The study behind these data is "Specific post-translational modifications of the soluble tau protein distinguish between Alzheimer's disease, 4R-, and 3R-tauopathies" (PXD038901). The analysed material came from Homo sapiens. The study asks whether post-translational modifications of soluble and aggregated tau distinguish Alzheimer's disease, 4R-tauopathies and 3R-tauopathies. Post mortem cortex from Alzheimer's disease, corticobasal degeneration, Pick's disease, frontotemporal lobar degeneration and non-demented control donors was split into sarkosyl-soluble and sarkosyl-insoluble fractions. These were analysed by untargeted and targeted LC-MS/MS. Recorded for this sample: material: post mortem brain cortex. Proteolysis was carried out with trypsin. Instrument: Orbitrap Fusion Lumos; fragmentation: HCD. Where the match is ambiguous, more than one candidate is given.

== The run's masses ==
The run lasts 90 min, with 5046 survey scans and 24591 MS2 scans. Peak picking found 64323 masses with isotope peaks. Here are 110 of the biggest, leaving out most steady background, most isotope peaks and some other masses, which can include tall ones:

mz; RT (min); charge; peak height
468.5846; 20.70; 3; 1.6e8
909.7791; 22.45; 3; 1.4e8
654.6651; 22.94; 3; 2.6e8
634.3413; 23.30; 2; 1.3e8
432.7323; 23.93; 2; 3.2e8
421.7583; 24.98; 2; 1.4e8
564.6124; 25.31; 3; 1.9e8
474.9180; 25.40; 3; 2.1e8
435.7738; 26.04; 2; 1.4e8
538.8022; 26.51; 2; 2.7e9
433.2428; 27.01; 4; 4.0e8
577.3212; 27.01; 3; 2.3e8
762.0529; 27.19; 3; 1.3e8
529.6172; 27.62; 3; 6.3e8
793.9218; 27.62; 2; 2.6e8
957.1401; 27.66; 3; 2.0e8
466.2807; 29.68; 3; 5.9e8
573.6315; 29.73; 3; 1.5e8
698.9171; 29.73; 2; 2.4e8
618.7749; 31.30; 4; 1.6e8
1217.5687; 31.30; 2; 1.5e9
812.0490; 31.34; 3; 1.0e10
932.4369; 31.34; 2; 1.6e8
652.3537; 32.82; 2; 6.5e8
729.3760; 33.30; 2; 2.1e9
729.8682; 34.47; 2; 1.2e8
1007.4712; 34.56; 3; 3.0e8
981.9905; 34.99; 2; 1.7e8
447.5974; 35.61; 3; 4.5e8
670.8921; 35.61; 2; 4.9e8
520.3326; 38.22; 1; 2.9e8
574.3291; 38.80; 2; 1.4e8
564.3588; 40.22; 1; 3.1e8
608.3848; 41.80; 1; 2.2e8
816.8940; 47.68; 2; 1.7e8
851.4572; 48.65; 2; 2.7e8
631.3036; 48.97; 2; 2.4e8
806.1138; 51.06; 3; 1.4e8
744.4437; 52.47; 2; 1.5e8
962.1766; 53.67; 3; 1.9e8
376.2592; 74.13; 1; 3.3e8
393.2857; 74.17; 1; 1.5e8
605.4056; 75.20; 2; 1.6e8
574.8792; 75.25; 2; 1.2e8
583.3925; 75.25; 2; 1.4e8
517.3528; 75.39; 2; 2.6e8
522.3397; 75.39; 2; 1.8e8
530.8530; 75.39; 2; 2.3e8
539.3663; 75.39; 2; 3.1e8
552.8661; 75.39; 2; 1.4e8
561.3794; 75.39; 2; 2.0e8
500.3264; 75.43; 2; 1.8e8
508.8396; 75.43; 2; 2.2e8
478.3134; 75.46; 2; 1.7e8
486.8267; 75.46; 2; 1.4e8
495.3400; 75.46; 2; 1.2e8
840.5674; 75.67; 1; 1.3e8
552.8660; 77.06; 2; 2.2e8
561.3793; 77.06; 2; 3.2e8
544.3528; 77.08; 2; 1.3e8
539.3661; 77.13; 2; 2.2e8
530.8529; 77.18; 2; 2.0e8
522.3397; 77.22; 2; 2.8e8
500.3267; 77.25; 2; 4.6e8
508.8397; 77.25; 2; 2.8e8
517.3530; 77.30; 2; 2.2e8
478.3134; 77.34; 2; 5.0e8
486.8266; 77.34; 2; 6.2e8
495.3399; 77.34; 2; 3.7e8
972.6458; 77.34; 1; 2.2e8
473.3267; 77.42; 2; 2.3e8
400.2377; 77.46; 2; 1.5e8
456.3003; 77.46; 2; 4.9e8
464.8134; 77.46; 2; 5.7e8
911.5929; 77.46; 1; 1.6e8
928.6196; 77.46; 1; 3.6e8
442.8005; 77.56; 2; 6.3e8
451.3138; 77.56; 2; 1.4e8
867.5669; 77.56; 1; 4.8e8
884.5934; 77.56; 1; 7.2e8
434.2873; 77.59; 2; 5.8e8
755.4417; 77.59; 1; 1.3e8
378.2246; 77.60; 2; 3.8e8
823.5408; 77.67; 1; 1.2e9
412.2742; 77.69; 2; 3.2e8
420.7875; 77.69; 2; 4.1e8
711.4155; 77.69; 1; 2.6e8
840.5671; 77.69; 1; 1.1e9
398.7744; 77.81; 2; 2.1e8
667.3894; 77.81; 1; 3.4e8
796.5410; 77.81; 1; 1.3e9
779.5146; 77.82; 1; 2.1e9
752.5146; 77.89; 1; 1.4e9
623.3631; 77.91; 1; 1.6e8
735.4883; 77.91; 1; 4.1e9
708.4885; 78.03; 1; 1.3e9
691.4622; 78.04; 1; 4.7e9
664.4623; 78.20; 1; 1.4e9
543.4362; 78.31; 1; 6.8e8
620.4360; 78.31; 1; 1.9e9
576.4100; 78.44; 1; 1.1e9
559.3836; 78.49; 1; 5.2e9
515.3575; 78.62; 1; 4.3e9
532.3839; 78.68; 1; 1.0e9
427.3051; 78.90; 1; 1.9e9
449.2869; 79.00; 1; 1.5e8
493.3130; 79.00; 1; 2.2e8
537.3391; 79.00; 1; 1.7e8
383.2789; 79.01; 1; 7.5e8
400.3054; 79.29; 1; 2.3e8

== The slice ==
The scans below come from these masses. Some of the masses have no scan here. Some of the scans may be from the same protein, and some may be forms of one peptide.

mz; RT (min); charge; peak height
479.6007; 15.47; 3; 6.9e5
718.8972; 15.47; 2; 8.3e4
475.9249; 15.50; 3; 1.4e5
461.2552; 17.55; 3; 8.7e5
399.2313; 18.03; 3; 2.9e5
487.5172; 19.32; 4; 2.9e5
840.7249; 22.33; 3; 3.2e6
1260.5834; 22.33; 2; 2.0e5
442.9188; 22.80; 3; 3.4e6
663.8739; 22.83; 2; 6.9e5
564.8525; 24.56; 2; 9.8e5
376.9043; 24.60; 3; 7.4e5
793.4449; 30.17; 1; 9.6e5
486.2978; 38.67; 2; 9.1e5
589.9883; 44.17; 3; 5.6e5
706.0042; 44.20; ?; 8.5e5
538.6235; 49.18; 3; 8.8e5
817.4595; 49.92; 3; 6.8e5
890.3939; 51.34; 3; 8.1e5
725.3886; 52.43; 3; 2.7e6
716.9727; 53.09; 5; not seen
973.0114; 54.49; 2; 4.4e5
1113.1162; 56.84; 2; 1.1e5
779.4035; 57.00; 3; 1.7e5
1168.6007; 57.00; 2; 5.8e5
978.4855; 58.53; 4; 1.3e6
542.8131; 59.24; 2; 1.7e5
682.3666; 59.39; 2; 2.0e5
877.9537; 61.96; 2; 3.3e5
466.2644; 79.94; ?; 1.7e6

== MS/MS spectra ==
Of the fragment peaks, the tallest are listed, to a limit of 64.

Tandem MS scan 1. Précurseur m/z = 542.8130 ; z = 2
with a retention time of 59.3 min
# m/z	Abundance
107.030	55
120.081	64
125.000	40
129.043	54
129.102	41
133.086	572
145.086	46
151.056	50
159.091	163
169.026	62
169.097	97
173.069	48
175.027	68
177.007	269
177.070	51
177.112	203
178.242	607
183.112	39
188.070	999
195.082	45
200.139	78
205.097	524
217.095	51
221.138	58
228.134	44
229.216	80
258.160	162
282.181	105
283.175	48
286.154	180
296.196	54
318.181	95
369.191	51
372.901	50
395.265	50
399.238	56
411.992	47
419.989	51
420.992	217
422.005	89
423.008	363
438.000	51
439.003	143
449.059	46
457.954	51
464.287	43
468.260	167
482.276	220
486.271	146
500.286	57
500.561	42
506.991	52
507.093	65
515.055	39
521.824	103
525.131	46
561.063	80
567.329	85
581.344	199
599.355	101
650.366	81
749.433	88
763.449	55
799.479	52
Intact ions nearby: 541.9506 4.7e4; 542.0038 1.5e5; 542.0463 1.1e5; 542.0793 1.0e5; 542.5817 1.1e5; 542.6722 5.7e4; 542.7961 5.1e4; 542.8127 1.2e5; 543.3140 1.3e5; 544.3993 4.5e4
Candidate sequences:
- WVITVPAIW - high, 99%
Ions assigned: 205.097 is y1, 482.276 is b4-H2O, 581.344 is b5-H2O, 286.154 is b2, 468.260 is y4-H2O, 159.091 is imm. W, 258.160 is a2, 486.271 is y4, 282.181 is internal-PAI, 599.355 is b5, 318.181 is y2, 749.433 is b7-H2O, 500.286 is b4, 399.238 is b3

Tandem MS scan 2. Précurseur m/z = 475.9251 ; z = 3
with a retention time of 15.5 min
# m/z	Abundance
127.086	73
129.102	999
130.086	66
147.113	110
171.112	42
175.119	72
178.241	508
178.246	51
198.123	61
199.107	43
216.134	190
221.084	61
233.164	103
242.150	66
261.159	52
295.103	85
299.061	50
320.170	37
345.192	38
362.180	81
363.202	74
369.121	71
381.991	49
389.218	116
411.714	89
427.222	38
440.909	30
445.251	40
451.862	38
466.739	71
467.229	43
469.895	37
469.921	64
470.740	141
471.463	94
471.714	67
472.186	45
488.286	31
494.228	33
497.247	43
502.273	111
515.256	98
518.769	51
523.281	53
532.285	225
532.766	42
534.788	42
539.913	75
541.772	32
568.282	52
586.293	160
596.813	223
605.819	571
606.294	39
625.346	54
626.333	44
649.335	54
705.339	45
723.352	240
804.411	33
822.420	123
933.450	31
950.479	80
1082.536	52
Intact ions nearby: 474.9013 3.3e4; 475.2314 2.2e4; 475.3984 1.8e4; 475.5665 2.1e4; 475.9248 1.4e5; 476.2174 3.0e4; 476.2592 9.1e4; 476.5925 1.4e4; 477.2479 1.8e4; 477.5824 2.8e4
Candidate sequences:
- SKFLQVHASSGHK - high, 99%
Ions assigned: 129.102 is y1-H2O, 605.819 is y11(2+), 723.352 is y7, 532.285 is y10(2+), 596.813 is y11-H2O(2+), 216.134 is b2, 586.293 is y6, 822.420 is y8, 389.218 is internal-FLQ, 147.113 is y1, 233.164 is internal-FL-CO, 515.256 is y5, 411.714 is y8(2+), 362.180 is y7(2+), 950.479 is y9, 363.202 is b3, 466.739 is y9-H2O(2+), 242.150 is internal-LQ, 130.086 is y1-NH3, 469.921 is parent-H2O(3+), 198.123 is b2-H2O, 523.281 is y10-H2O(2+), 261.159 is internal-FL, 568.282 is y6-H2O, 705.339 is y7-H2O, 467.229 is y9-NH3(2+), 199.107 is b2-NH3, 497.247 is y5-H2O, 345.192 is b3-H2O, 804.411 is y8-H2O, 488.286 is internal-FLQV, 933.450 is y9-NH3

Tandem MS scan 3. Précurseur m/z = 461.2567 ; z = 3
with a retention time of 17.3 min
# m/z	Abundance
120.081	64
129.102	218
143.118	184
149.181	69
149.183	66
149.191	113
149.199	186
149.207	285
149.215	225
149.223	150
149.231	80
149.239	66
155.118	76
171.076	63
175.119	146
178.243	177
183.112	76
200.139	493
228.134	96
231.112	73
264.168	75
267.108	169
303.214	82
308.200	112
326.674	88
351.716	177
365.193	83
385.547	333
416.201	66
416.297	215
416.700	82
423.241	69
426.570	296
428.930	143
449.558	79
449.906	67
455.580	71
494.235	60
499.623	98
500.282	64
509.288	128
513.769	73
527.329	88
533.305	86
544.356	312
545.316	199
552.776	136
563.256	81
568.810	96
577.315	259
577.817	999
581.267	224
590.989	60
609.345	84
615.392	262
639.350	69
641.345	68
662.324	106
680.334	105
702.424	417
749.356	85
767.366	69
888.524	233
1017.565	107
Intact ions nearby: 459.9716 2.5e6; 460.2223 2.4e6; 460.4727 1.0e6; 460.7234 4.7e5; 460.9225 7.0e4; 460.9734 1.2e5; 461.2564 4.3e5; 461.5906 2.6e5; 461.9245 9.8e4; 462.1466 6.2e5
Candidate sequences:
- NIHESVSAQIRK - high, 99%
Ions assigned: 577.817 is y10(2+), 200.139 is a2, 702.424 is y6, 385.547 is y10(3+), 544.356 is y4, 615.392 is y5, 888.524 is y8, 581.267 is b5, 129.102 is y1-H2O, 416.297 is y3, 351.716 is y6(2+), 267.108 is internal-HE, 509.288 is y9(2+), 308.200 is y5(2+), 1017.565 is y9, 662.324 is b6-H2O, 680.334 is b6, 228.134 is b2, 568.810 is y10-H2O(2+), 527.329 is y4-NH3, 749.356 is b7-H2O, 365.193 is b3, 303.214 is y2, 563.256 is b5-H2O, 264.168 is y4-NH3(2+), 455.580 is parent-NH3(3+), 767.366 is b7, 423.241 is y11(3+), 500.282 is y9-H2O(2+), 494.235 is b4

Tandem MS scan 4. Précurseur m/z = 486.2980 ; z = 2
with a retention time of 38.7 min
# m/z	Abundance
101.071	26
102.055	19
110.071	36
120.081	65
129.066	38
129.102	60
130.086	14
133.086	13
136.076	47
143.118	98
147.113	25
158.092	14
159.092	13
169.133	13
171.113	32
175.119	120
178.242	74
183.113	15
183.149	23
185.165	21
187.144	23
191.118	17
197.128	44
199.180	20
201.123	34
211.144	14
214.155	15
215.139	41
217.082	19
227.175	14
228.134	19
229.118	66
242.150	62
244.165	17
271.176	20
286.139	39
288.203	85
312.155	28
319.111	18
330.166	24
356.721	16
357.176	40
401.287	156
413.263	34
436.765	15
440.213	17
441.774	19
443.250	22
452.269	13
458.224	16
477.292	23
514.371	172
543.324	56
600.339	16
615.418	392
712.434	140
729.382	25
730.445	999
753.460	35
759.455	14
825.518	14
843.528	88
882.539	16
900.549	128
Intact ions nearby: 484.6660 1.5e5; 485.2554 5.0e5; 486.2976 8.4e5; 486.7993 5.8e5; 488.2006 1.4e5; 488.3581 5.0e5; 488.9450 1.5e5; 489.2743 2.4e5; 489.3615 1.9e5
Candidate sequences:
- QVTELLLR - fairly high, 95%
Ions assigned: 514.371 is y4, 401.287 is y3, 175.119 is y1, 843.528 is y7, 288.203 is y2, 413.263 is y7-H2O(2+), 312.155 is b3-NH3, 101.071 is a1, 330.166 is internal-VTE, 477.292 is parent-H2O(2+), 443.250 is internal-VTEL, 271.176 is y2-NH3, 102.055 is imm. E, 228.134 is b2, 440.213 is b4-H2O, 458.224 is b4, 825.518 is y7-H2O, 158.092 is y1-NH3

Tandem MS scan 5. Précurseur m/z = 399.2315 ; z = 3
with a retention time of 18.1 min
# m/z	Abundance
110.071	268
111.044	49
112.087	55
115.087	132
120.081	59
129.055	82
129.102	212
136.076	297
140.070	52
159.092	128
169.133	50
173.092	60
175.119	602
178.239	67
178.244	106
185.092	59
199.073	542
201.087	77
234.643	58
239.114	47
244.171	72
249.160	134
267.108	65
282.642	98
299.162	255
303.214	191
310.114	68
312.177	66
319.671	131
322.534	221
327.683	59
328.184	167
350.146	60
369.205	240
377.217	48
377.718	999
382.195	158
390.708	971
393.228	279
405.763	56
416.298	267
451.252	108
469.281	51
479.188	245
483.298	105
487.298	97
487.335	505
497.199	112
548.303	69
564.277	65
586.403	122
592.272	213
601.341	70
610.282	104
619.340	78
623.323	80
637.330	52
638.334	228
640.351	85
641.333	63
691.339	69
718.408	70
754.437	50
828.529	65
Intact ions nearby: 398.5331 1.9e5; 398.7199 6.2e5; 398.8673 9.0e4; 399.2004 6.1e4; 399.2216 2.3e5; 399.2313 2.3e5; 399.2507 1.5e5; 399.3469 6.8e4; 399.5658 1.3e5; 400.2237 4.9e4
Candidate sequences:
- ETHEIVALKR - high, 99%
Ions assigned: 175.119 is y1, 487.335 is y4, 393.228 is parent-H2O(3+), 110.071 is imm. H, 416.298 is y3, 479.188 is b4-H2O, 322.534 is y8(3+), 592.272 is b5-H2O, 303.214 is y2, 586.403 is y5, 497.199 is b4, 483.298 is y8(2+), 610.282 is b5, 244.171 is y4(2+), 691.339 is b6-H2O, 828.529 is y7, 350.146 is b3-H2O, 405.763 is y7-H2O(2+), 112.087 is imm. R-NH3

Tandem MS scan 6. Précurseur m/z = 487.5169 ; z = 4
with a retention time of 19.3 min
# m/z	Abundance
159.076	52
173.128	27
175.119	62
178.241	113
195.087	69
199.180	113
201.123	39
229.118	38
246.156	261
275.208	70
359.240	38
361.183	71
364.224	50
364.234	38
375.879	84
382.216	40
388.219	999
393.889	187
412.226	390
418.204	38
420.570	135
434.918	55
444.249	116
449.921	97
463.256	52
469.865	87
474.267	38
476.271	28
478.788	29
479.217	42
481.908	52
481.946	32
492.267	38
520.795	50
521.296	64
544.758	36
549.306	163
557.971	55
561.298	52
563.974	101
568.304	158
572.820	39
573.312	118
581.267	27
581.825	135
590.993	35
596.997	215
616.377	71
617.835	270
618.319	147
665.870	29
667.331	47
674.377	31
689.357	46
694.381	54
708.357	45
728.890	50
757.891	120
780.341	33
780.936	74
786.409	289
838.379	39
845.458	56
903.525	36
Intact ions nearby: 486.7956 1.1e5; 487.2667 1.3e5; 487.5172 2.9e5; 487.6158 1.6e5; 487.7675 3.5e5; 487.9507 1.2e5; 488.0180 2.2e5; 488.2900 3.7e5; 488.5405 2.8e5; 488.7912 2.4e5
Candidate sequences: unassigned

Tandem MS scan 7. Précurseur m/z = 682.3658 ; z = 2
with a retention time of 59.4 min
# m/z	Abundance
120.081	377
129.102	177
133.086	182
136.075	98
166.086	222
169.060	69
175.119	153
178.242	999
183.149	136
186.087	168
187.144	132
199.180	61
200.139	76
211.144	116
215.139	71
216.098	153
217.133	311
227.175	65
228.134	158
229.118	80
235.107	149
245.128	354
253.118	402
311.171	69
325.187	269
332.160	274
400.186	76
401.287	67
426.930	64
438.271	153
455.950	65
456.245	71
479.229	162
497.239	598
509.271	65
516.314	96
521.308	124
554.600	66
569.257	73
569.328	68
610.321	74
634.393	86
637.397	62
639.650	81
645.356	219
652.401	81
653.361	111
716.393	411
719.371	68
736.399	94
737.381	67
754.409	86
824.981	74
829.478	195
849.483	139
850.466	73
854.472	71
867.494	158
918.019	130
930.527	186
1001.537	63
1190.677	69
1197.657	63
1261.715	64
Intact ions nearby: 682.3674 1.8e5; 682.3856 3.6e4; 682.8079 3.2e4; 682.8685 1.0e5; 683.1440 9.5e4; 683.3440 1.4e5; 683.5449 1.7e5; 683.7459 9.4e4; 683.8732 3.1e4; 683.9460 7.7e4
Candidate sequences:
- TNPLNITLPFSF - high, 99%
Ions assigned: 497.239 is y4, 253.118 is y2, 120.081 is imm. F, 332.160 is internal-PFS, 325.187 is internal-NPL, 166.086 is y1, 479.229 is y4-H2O, 867.494 is b8, 216.098 is b2, 438.271 is internal-PLNI, 235.107 is y2-H2O, 849.483 is b8-H2O, 653.361 is b6, 736.399 is b7-H2O, 754.409 is b7, 652.401 is internal-PLNITL, 400.186 is y3, 610.321 is y5, 850.466 is b8-NH3, 737.381 is b7-NH3

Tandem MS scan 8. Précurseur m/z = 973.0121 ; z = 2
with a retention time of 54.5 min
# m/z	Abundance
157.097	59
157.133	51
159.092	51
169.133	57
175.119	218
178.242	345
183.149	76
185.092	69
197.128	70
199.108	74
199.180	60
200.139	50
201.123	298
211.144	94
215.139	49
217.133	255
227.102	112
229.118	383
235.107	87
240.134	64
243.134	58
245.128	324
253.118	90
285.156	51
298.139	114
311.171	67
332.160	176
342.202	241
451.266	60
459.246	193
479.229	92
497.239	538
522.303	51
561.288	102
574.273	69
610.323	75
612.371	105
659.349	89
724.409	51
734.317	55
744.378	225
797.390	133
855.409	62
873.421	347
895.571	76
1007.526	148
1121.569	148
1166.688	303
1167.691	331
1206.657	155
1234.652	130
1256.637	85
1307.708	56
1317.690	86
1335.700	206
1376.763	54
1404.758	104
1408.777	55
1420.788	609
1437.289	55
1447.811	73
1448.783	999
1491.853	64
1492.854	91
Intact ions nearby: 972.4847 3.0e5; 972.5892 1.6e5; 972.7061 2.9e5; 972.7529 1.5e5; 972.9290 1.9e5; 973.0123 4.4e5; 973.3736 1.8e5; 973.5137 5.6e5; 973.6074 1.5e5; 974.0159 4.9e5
Compared with scan 7, this peptide measures about 581.29 Da heavier. Recurring here: that scan's y2, y4 and y5. Shifted by that mass: that scan's b2 to 797.390 (b8 here), b6 to 1234.652 (b12 here), b7 to 1335.700 (b13 here), b8 to 1448.783 (b14 here).
Candidate sequences:
- AAAPDRTNPLNITLPFSF - fairly high, 90%
Ions assigned: 1448.783 is b14, 1420.788 is a14, 497.239 is y4, 1335.700 is b13, 332.160 is internal-PFS, 1206.657 is a12, 1007.526 is b10, 1121.569 is b11, 797.390 is b8, 1234.652 is b12, 561.288 is b11(2+), 479.229 is y4-H2O, 253.118 is y2, 659.349 is b13-H2O(2+), 235.107 is y2-H2O, 1317.690 is b13-H2O, 610.323 is y5, 311.171 is b4, 240.134 is internal-AAP, 1307.708 is a13

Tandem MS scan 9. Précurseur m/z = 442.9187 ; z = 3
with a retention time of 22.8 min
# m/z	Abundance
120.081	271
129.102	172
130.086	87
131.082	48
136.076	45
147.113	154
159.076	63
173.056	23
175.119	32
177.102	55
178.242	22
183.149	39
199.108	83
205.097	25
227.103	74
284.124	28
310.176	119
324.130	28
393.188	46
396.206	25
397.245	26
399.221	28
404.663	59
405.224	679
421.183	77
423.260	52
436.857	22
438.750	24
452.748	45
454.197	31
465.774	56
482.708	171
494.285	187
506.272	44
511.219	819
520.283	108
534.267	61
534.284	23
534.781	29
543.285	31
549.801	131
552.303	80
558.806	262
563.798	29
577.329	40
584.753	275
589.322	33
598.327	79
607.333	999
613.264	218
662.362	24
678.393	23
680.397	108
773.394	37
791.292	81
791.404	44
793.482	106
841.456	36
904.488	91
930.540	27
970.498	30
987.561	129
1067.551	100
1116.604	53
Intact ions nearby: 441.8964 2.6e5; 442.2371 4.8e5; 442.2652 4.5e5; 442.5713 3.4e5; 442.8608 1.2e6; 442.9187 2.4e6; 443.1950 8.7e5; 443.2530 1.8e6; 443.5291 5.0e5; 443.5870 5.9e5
Candidate sequences:
- LPEGHLKELYK - high, 99%
Ions assigned: 607.333 is y10(2+), 405.224 is y10(3+), 558.806 is y9(2+), 494.285 is y8(2+), 129.102 is y1-H2O, 147.113 is y1, 549.801 is y9-H2O(2+), 987.561 is y8, 310.176 is y2, 680.397 is y5, 793.482 is y6, 904.488 is b8, 130.086 is y1-NH3, 199.108 is internal-PE-CO, 552.303 is y4, 598.327 is y10-H2O(2+), 421.183 is internal-PEGH, 227.103 is internal-PE, 534.267 is b5, 465.774 is y7(2+), 1116.604 is y9, 423.260 is y3, 452.748 is b8(2+), 136.076 is imm. Y, 506.272 is a5, 183.149 is a2, 324.130 is internal-EGH, 284.124 is internal-PEG, 930.540 is y7, 397.245 is y6(2+), 662.362 is internal-PEGHLK

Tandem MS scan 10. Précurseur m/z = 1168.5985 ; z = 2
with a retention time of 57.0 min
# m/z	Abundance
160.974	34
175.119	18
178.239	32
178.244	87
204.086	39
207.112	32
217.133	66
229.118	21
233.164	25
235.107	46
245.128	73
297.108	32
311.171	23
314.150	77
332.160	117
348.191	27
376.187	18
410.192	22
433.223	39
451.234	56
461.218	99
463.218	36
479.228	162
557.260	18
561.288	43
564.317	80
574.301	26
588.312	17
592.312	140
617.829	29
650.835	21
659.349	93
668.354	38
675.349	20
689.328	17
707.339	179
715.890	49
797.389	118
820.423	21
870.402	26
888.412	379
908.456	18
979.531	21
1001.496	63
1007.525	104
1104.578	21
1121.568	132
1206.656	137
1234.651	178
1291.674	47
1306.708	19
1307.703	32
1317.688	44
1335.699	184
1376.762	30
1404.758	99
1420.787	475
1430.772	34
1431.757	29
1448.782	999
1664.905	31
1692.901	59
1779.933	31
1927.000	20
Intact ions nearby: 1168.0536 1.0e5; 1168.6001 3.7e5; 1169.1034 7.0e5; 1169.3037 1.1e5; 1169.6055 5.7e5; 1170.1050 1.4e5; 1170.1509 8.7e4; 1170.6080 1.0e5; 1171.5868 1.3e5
Relative to scan 8, this peptide measures about 391.17 Da heavier. Shared peaks include that scan's b4, b8, b10, b11, b11(2+), b12, b13 and b14. Moved by the same mass: scan 8's y4 to 888.412 (y7 here), y5 to 1001.496 (y8 here).
Candidate sequences:
- AAAPDRTNPLNITLPFSFIDY - high, 99%
Ions assigned: 1448.782 is b14, 1420.787 is a14, 888.412 is y7, 1335.699 is b13, 707.339 is internal-PFSFID, 1234.651 is b12, 479.228 is internal-PFSF, 592.312 is internal-PFSFI, 1206.656 is a12, 1121.568 is b11, 797.389 is b8, 332.160 is internal-PFS, 1007.525 is b10, 659.349 is b13-H2O(2+), 314.150 is internal-PFS-H2O, 245.128 is internal-PF, 217.133 is internal-PF-CO, 1001.496 is y8, 1692.901 is b16, 715.890 is b14-H2O(2+), 235.107 is internal-FS, 1317.688 is b13-H2O, 561.288 is b11(2+), 668.354 is b13(2+), 463.218 is internal-SFID, 1430.772 is b14-H2O, 297.108 is y2, 207.112 is internal-FS-CO, 1307.703 is a13, 1664.905 is a16, 1779.933 is b17, 617.829 is b12(2+), 1431.757 is b14-NH3, 348.191 is internal-SFI, 870.402 is y7-H2O, 311.171 is b4, 410.192 is y3, 979.531 is a10, 229.118 is internal-ID, 1927.000 is b18, 557.260 is y4, 376.187 is internal-FID

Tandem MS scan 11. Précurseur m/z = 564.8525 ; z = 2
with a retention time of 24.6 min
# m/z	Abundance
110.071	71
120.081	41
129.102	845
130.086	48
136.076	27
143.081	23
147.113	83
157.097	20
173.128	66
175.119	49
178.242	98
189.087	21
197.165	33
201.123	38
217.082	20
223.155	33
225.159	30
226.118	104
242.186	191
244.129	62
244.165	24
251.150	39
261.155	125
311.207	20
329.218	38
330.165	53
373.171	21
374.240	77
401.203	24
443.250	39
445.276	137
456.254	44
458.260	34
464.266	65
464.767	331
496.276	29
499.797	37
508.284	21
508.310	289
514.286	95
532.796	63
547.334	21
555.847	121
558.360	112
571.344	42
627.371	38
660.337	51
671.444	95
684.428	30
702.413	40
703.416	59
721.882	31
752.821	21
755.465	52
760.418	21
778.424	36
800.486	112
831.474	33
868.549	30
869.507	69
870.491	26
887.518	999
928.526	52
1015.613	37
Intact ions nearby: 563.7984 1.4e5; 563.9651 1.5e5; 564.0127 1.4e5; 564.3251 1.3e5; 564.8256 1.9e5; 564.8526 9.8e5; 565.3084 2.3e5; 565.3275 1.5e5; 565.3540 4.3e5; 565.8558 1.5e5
Candidate sequences:
- LKSEIIALNK - high, 99%
Ions assigned: 887.518 is y8, 129.102 is y1-H2O, 508.310 is y9(2+), 242.186 is b2, 445.276 is y4, 261.155 is y2, 555.847 is parent-H2O(2+), 800.486 is y7, 558.360 is y5, 671.444 is y6, 147.113 is y1, 374.240 is y3, 869.507 is y8-H2O, 244.129 is y2-NH3, 330.165 is internal-SEI, 755.465 is b7, 130.086 is y1-NH3, 571.344 is b5, 443.250 is internal-SEII, 329.218 is b3, 1015.613 is y9, 499.797 is y9-NH3(2+), 458.260 is b4, 225.159 is b2-NH3, 684.428 is b6, 868.549 is b8, 870.491 is y8-NH3, 189.087 is internal-SE-CO, 311.207 is b3-H2O, 217.082 is internal-SE

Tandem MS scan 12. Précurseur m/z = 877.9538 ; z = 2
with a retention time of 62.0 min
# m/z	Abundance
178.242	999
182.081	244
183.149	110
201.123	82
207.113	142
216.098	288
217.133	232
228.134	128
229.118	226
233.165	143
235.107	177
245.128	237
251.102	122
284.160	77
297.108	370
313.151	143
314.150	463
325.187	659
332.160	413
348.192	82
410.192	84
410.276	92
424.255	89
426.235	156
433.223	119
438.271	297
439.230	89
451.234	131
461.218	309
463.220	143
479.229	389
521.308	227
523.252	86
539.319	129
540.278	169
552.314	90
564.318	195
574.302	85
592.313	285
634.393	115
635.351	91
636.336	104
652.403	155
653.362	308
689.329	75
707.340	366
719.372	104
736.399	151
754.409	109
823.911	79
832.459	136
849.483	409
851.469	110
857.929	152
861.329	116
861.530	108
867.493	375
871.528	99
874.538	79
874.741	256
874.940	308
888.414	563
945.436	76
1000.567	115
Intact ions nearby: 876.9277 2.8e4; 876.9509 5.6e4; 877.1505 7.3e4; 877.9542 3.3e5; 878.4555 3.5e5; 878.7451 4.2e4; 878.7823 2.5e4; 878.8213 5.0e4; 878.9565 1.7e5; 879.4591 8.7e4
Against scan 7, the neutral mass is about 391.18 Da heavier. The peaks in common include that scan's b2, b6, b7 and b8. Shifted by that mass: that scan's y4 to 888.414 (y7 here).
Candidate sequences:
- TNPLNITLPFSFIDY - high, 99%
Ions assigned: 325.187 is internal-NPL, 888.414 is y7, 314.150 is internal-PFS-H2O, 332.160 is internal-PFS, 849.483 is b8-H2O, 479.229 is internal-PFSF, 867.493 is b8, 297.108 is y2, 707.340 is internal-PFSFID, 653.362 is b6, 438.271 is internal-PLNI, 216.098 is b2, 592.313 is internal-PFSFI, 182.081 is y1, 540.278 is b5, 426.235 is b4, 652.403 is internal-PLNITL, 736.399 is b7-H2O, 313.151 is b3, 463.220 is internal-SFID, 539.319 is internal-PLNIT, 754.409 is b7, 636.336 is b6-NH3, 635.351 is b6-H2O, 439.230 is internal-NPLN, 523.252 is b5-NH3, 410.192 is y3, 348.192 is internal-SFI

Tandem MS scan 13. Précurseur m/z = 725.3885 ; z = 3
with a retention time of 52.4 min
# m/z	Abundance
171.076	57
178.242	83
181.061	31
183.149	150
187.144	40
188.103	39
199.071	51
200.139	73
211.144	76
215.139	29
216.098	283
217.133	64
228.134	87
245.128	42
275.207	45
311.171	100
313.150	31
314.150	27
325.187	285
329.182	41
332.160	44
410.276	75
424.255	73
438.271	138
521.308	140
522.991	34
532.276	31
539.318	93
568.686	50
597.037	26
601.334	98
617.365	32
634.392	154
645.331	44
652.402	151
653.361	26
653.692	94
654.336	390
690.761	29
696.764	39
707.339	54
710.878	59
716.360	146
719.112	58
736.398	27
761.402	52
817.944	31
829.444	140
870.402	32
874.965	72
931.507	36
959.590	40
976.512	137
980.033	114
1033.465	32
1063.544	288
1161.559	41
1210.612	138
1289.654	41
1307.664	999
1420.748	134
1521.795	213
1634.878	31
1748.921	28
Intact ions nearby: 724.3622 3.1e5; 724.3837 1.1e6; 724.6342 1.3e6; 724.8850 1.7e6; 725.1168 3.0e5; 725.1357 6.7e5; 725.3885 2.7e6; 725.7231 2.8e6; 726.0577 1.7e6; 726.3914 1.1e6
Compared with scan 12, the neutral mass is about 419.25 Da heavier. The peaks in common include scan 12's b2, b3 and b6. Moved by the same mass: that scan's y1 to 601.334 (y4 here), y2 to 716.360 (y5 here), y3 to 829.444 (y6 here), y7 to 1307.664 (y10 here).
Candidate sequences:
- TNPLNITLPFSFIDYYKK - high, 99%
Ions assigned: 1307.664 is y10, 654.336 is y10(2+), 1063.544 is y8, 325.187 is internal-NPL, 216.098 is b2, 1521.795 is y12, 652.402 is internal-PLNITL, 183.149 is internal-PL-CO, 716.360 is y5, 829.444 is y6, 438.271 is y3, 1210.612 is y9, 976.512 is y7, 1420.748 is y11, 980.033 is y16(2+), 311.171 is internal-NIT-H2O, 601.334 is y4, 653.692 is y16(3+), 539.318 is internal-PLNIT, 228.134 is internal-LN, 211.144 is internal-PL, 200.139 is internal-LN-CO, 874.965 is y14(2+), 217.133 is internal-PF-CO, 710.878 is y11(2+), 707.339 is internal-PFSFID, 761.402 is y12(2+), 199.071 is b2-NH3, 275.207 is y2, 332.160 is internal-PFS, 645.331 is y10-H2O(2+), 245.128 is internal-PF, 329.182 is internal-NIT, 1289.654 is y10-H2O, 187.144 is internal-IT-CO, 188.103 is a2, 931.507 is y15(2+), 313.150 is b3, 532.276 is y8(2+), 817.944 is y13(2+), 1634.878 is y13, 215.139 is internal-IT, 1748.921 is y14, 314.150 is internal-PFS-H2O, 736.398 is b7-H2O, 653.361 is b6

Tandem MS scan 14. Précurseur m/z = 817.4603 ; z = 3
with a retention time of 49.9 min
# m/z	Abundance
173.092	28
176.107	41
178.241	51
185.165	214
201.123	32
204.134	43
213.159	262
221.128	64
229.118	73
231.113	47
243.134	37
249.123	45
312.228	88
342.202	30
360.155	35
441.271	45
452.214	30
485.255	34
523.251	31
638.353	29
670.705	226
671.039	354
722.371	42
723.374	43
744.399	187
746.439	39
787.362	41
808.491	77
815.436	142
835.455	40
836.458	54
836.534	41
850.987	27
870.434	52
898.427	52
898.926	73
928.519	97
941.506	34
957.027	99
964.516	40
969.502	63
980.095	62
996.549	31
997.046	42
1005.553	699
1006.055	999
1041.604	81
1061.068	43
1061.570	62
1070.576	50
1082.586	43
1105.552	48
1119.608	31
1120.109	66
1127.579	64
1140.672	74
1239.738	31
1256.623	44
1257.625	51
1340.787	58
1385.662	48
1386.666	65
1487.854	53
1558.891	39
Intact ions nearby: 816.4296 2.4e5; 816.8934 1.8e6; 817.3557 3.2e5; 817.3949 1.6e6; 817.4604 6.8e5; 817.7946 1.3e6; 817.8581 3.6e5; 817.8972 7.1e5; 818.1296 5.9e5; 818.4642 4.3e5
Candidate sequences:
- IVVEPPDAAAFTVVLLAPSRQEK - high, 99%
Ions assigned: 1006.055 is y19(2+)+i, 1005.553 is y19(2+), 213.159 is b2, 185.165 is a2, 744.399 is y6, 815.436 is y7, 957.027 is y18(2+), 928.519 is y8, 312.228 is b3, 1041.604 is y9, 1140.672 is y10, 229.118 is internal-VE, 1120.109 is y21(2+)+i, 221.128 is internal-FT-CO, 1061.570 is y20-NH3(2+), 1340.787 is y12, 1487.854 is y13, 231.113 is internal-FT-H2O, 441.271 is b4, 249.123 is internal-FT, 1061.068 is y20-H2O(2+), 997.046 is y19-NH3(2+), 1558.891 is y14, 201.123 is internal-TV, 1119.608 is y21(2+), 1239.738 is y11, 523.251 is internal-PPDAAA, 996.549 is y19-H2O(2+), 452.214 is internal-PPDAA, 850.987 is y16(2+)

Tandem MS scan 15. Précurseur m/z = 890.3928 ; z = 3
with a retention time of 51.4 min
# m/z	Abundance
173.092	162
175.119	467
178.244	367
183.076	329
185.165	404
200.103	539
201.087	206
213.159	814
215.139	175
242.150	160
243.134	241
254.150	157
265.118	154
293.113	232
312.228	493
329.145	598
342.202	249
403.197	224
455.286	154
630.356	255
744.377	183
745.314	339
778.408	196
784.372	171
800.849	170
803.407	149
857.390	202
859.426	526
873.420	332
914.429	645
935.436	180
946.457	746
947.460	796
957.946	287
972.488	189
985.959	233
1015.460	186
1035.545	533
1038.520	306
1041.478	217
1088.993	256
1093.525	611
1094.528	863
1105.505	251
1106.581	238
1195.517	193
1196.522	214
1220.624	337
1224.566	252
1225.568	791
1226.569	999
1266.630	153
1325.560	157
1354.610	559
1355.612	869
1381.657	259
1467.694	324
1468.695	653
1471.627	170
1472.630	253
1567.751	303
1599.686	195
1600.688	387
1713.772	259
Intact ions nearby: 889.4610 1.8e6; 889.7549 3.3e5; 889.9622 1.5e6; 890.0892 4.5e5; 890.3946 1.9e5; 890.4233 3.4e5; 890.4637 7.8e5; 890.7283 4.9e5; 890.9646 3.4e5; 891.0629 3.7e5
Candidate sequences:
- AEYEFDSPYWDDISDSAKDFIR - fairly high, 90%
Ions assigned: 914.429 is y15(2+), 175.119 is y1, 183.076 is b2-H2O, 1038.520 is y9, 957.946 is y16(2+), 1713.772 is y14-NH3, 1381.657 is y12, 1088.993 is y18(2+), 201.087 is b2, 857.390 is y14-NH3(2+), 1015.460 is y17(2+), 784.372 is y13(2+), 173.092 is a2, 1266.630 is y11
Likely interfering peptide: AQELQQTGVLGAFESSFWHM(+15.99)QEK [z=3] - 200.103 is b2, 329.145 is b3, 1195.517 is y9, 1471.627 is y11, 1599.686 is y13

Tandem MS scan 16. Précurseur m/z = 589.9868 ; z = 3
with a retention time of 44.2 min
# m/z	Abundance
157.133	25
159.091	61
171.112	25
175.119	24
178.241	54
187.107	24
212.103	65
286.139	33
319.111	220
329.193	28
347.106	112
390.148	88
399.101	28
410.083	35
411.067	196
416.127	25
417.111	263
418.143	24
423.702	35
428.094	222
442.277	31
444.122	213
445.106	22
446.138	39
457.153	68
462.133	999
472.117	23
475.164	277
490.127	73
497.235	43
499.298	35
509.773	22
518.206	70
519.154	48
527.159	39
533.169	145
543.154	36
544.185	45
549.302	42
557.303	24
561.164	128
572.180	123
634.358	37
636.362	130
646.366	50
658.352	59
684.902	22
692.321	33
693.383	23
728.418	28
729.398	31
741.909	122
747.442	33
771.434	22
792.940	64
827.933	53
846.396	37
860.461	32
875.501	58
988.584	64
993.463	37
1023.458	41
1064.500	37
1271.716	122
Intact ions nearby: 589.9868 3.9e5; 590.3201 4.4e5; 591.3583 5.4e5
Candidate sequences:
- IGDPNPWLQIDLMKK - high, 99%
Ions assigned: 636.362 is y10(2+), 741.909 is y12(2+), 1271.716 is y10, 988.584 is y8, 159.091 is imm. W, 875.501 is y7, 827.933 is y14(2+), 497.235 is b5, 634.358 is y5, 286.139 is b3, 747.442 is y6, 171.112 is b2, 693.383 is y11(2+)

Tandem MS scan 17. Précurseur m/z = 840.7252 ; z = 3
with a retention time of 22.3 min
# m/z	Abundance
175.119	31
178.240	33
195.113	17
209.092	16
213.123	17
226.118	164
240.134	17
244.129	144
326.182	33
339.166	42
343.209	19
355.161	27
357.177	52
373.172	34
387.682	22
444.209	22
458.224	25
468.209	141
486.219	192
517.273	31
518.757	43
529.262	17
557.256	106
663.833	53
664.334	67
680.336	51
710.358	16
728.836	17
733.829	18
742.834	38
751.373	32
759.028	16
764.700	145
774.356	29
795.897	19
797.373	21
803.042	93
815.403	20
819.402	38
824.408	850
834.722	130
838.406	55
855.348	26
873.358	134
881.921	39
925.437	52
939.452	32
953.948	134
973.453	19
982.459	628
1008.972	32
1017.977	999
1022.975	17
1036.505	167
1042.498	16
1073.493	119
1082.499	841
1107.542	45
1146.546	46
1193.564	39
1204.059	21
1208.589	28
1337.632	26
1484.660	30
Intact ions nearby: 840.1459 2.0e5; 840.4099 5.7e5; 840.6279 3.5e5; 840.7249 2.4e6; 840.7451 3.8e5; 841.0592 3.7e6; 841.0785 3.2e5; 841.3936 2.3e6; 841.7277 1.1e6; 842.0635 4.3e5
Candidate sequences:
- (+42.01)-ADKEAGGSDGPRETAPTSAYSSPAR - high, 99%
Ions assigned: 1017.977 is y21(2+), 824.408 is y16(2+), 1082.499 is y22(2+), 982.459 is y20(2+), 486.219 is b4, 1036.505 is y10, 764.700 is y23(3+), 244.129 is internal-DK, 468.209 is b4-H2O, 953.948 is y19(2+), 873.358 is b9, 834.722 is parent-H2O(3+), 1073.493 is y22-H2O(2+), 557.256 is b5, 803.042 is y24(3+), 838.406 is y8, 357.177 is b3, 925.437 is y18(2+), 680.336 is y6, 1146.546 is y23(2+), 1107.542 is y11, 518.757 is y10(2+), 339.166 is b3-H2O, 881.921 is y17(2+), 742.834 is b15(2+), 373.172 is internal-DKE, 326.182 is y3-NH3, 1008.972 is y21-H2O(2+), 751.373 is y7, 939.452 is y9, 517.273 is y5, 175.119 is y1, 1484.660 is b15, 1208.589 is y12, 355.161 is internal-DKE-H2O, 1337.632 is y13, 855.348 is b9-H2O, 458.224 is a4, 444.209 is internal-DKEA, 1204.059 is y24(2+), 815.403 is y16-H2O(2+), 795.897 is y15(2+), 343.209 is y3, 973.453 is y20-H2O(2+), 733.829 is b15-H2O(2+), 529.262 is a5

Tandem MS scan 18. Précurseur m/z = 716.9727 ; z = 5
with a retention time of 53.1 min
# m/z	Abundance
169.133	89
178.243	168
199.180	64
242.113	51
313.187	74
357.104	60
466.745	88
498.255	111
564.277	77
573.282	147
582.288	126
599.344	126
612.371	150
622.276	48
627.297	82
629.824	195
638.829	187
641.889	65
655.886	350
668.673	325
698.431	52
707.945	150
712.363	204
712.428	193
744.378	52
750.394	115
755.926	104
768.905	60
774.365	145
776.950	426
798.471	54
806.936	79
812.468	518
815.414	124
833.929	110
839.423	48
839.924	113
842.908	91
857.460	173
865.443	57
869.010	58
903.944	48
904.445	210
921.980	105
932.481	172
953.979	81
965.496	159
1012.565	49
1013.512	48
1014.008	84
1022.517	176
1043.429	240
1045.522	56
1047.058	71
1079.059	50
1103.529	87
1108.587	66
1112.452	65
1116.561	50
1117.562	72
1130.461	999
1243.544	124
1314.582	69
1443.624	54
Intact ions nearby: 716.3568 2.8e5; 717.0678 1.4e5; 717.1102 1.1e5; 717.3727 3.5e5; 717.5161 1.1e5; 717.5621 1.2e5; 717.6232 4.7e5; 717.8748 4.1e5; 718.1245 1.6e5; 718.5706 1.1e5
Candidate sequences:
- KPPISHDDVSSIFLNSETIMFLHEIFHQGLK as its M+1 isotope - fairly high, 90%
Ions assigned: 712.363 is b13(2+), 629.824 is b12-H2O(2+), 638.829 is b12(2+), 1022.517 is y17(2+), 857.460 is y14(2+), 965.496 is y16(2+), 573.282 is b11-H2O(2+), 582.288 is b11(2+), 750.394 is y12(2+), 921.980 is y15(2+), 1014.008 is y17-NH3(2+), 806.936 is y13(2+), 1108.587 is y9, 768.905 is b14(2+), 1079.059 is y18(2+), 1013.512 is y17-H2O(2+)

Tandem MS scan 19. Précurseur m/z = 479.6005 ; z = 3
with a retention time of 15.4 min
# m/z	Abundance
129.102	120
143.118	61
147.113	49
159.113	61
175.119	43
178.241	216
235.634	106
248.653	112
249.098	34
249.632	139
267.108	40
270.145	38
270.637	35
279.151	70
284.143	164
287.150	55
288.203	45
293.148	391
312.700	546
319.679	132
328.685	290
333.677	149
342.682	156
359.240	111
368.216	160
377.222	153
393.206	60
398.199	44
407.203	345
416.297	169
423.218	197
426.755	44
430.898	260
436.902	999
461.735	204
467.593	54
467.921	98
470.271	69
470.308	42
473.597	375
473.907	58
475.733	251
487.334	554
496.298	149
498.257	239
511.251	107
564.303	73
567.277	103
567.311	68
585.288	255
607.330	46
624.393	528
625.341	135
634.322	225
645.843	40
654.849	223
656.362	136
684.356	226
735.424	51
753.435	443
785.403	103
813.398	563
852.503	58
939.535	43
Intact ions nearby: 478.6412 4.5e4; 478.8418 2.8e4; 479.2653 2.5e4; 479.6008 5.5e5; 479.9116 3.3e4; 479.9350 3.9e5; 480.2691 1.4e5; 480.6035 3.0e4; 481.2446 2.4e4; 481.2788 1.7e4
Candidate sequences:
- FRGHSVEHALRK - high, 99%
Ions assigned: 813.398 is b7, 487.334 is y4, 312.700 is y5(2+), 624.393 is y5, 753.435 is y6, 293.148 is b5(2+), 473.597 is parent-H2O(3+), 407.203 is b7(2+), 585.288 is b5, 475.733 is b8(2+), 498.257 is b4, 684.356 is b6, 416.297 is y3, 284.143 is b5-H2O(2+), 368.216 is y6-H2O(2+), 342.682 is b6(2+), 377.222 is y6(2+), 333.677 is b6-H2O(2+), 249.632 is b4(2+), 656.362 is a6, 129.102 is y1-H2O, 511.251 is b9(2+), 567.277 is b5-H2O, 785.403 is a7, 470.271 is y8(2+), 567.311 is y10(2+), 852.503 is y7, 287.150 is b2-NH3, 735.424 is y6-H2O, 147.113 is y1, 398.199 is b7-H2O(2+), 426.755 is y7(2+), 939.535 is y8, 470.308 is y4-NH3, 267.108 is internal-EH, 645.843 is b11(2+), 249.098 is internal-EH-H2O

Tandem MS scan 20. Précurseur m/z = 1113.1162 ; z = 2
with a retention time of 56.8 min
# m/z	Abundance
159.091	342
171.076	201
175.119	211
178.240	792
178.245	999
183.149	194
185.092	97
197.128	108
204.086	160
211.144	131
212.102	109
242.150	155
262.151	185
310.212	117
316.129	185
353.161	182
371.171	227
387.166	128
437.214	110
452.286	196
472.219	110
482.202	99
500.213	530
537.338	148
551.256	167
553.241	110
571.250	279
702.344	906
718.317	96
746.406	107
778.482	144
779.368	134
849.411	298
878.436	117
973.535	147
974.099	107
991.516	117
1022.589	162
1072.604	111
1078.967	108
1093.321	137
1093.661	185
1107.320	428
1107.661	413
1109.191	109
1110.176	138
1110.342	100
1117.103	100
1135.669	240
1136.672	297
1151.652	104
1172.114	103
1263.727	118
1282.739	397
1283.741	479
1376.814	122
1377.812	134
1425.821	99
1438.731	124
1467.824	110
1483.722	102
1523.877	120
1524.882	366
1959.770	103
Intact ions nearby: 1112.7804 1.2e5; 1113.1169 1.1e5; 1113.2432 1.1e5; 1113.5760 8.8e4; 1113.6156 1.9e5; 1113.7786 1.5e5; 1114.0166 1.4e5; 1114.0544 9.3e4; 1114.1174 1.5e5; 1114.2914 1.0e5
Candidate sequences:
- AAVPIVNLKDELLFPSWEAL - fairly high, 85%
Ions assigned: 702.344 is y6, 159.091 is imm. W, 849.411 is y7, 452.286 is b5, 242.150 is b3, 778.482 is b8, 1377.812 is b13+i, 1376.814 is b13, 1523.877 is b14, 1263.727 is b12

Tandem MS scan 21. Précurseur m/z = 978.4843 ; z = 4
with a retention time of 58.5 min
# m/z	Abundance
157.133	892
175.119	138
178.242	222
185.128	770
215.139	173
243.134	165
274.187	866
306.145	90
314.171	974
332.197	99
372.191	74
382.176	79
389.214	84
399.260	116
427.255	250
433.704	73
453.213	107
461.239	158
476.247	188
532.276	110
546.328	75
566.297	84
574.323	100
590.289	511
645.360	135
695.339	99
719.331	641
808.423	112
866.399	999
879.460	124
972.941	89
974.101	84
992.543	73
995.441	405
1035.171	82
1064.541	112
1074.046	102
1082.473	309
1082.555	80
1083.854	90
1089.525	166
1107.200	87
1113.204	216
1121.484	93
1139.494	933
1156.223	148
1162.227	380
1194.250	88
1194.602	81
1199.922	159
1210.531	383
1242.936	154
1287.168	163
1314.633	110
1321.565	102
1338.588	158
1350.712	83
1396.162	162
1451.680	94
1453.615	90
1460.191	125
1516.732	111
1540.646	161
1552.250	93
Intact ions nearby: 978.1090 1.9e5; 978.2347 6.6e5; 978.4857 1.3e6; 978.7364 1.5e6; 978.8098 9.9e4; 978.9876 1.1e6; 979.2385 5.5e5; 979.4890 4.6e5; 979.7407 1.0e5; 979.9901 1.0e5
Candidate sequences:
- ALEIFAYALQYFKEQ(+0.98)ALKELSDQAGSEFENSDVR - low, 60%
- ALEIFAYALQYFKEQALKELSDQAGSEFENSDVR as its M+1 isotope - very low, 20%
- ALEIFAYALQ(+0.98)YFKEQALKELSDQAGSEFENSDVR - very low, 5%
Ions assigned, taking the likeliest candidate: 866.399 is y7, 314.171 is b3, 1139.494 is y10, 157.133 is a2, 274.187 is y2, 185.128 is b2, 719.331 is y6, 590.289 is y5, 995.441 is y8, 1210.531 is y11, 1162.227 is y30(3+), 1082.473 is y9, 427.255 is b4, 1113.204 is y29(3+), 476.247 is y4, 215.139 is internal-LE-CO, 1089.525 is y28(3+), 243.134 is internal-LE, 1287.168 is b22(2+), 1396.162 is y24(2+), 1540.646 is y14, 1199.922 is y31(3+), 1338.588 is y12, 461.239 is internal-EIFA, 1242.936 is y32(3+), 175.119 is y1, 645.360 is b6, 1460.191 is y25(2+), 879.460 is b8, 399.260 is a4, 808.423 is b7, 1516.732 is y26(2+), 1314.633 is y23(2+), 453.213 is internal-FAYA, 1321.565 is y12-NH3, 574.323 is b5, 332.197 is internal-IFA, 1451.680 is y25-NH3(2+), 1121.484 is y10-H2O, 1552.250 is y27(2+), 1453.615 is y13, 306.145 is internal-AYA, 389.214 is y3, 1035.171 is y27(3+), 382.176 is internal-FAY, 546.328 is a5, 372.191 is y3-NH3, 992.543 is b9, 433.704 is y7(2+)

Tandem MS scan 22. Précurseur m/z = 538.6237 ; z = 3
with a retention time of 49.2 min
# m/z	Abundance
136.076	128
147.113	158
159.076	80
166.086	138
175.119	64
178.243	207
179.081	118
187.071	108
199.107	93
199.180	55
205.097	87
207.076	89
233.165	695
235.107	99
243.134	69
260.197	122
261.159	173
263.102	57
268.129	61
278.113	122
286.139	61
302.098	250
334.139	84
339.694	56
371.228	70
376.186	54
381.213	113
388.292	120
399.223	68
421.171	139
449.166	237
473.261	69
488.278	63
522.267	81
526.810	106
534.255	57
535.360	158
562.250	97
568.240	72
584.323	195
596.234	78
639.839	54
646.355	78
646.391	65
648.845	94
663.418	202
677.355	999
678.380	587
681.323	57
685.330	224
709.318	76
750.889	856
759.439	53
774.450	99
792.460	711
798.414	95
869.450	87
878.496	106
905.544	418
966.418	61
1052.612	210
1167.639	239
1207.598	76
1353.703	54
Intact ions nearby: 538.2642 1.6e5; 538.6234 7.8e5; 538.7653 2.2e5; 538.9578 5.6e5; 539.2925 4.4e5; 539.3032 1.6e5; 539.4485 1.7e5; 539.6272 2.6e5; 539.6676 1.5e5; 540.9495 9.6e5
Candidate sequences:
- IFGEDFIEQFKIK - high, 99%
Ions assigned: 677.355 is y11(2+), 750.889 is y12(2+), 792.460 is y6, 233.165 is a2, 905.544 is y7, 302.098 is internal-GED, 1167.639 is y9, 449.166 is internal-FGED, 1052.612 is y8, 663.418 is y5, 584.323 is y9(2+), 261.159 is b2, 147.113 is y1, 535.360 is y4, 260.197 is y2, 388.292 is y3, 187.071 is internal-GE, 526.810 is y8(2+), 774.450 is y6-H2O, 235.107 is internal-DF-CO, 562.250 is b5, 648.845 is y10(2+), 205.097 is internal-FG, 334.139 is internal-FGE, 159.076 is internal-GE-CO, 709.318 is b6, 243.134 is internal-IE, 646.391 is y5-NH3, 263.102 is internal-DF, 534.255 is a5, 681.323 is a6, 376.186 is internal-DFI, 1353.703 is y11, 639.839 is y10-H2O(2+)

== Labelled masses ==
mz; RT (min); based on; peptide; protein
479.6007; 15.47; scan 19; FRGHSVEHALRK; HSPA12A
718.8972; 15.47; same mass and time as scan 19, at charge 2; FRGHSVEHALRK; HSPA12A
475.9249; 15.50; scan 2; SKFLQVHASSGHK; PELO
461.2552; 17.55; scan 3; NIHESVSAQIRK; CAMK1D
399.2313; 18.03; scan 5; ETHEIVALKR; CDK5
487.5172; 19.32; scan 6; unlabelled; -
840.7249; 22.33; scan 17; (+42.01)-ADKEAGGSDGPRETAPTSAYSSPAR; HSPA12A
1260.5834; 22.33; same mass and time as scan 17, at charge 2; (+42.01)-ADKEAGGSDGPRETAPTSAYSSPAR; HSPA12A
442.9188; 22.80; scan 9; LPEGHLKELYK; HSPA12A
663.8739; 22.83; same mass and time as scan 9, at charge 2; LPEGHLKELYK; HSPA12A
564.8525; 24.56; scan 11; LKSEIIALNK; RASGRF2
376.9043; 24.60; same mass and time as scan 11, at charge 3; LKSEIIALNK; RASGRF2
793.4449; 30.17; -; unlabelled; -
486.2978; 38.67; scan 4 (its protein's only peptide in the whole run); QVTELLLR; TNKS (rests on one peptide)
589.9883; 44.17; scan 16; IGDPNPWLQIDLMKK; CNTNAP1
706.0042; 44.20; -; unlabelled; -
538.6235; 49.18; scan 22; IFGEDFIEQFKIK; HSPA12A
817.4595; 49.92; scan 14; IVVEPPDAAAFTVVLLAPSRQEK; RASGRF2
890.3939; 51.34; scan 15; AEYEFDSPYWDDISDSAKDFIR; CAMK1D (or a close relative)
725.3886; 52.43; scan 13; TNPLNITLPFSFIDYYKK; HSPA12A
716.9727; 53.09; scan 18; KPPISHDDVSSIFLNSETIMFLHEIFHQGLK as its M+1 isotope; RASGRF2
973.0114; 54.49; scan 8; AAAPDRTNPLNITLPFSF; HSPA12A
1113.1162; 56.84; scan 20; AAVPIVNLKDELLFPSWEAL; COL18A1
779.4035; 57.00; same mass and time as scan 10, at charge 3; AAAPDRTNPLNITLPFSFIDY; HSPA12A
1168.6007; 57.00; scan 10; AAAPDRTNPLNITLPFSFIDY; HSPA12A
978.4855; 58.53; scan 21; ALEIFAYALQYFKEQ(+0.98)ALKELSDQAGSEFENSDVR (modification uncertain); HSPA12A
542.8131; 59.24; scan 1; WVITVPAIW; HSPA12A (or a close relative)
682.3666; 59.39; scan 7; TNPLNITLPFSF; HSPA12A
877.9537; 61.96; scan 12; TNPLNITLPFSFIDY; HSPA12A
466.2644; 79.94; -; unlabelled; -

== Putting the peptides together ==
- Scans 1, 7, 8, 9, 10, 12, 13, 17, 19, 21 and 22: 11 peptides of Heat shock 70 kDa protein 12A (HSPA12A, O43301). These scans cover residues 2-26, 165-207, 330-340, 362-374 and 392-427 of its 675 residues. 1 of the peptides could also come from a close relative.
- Scans 3 and 15: 2 peptides of Calcium/calmodulin-dependent protein kinase type 1D (CAMK1D, Q8IU85). These scans cover residues 236-257 and 288-299 of its 385 residues. 1 of the peptides could also come from a close relative.
- Scans 11, 14 and 18: 3 peptides of Ras-specific guanine nucleotide-releasing factor 2 (RASGRF2, O14827). These scans cover residues 178-187, 281-311 and 554-576 of its 1237 residues.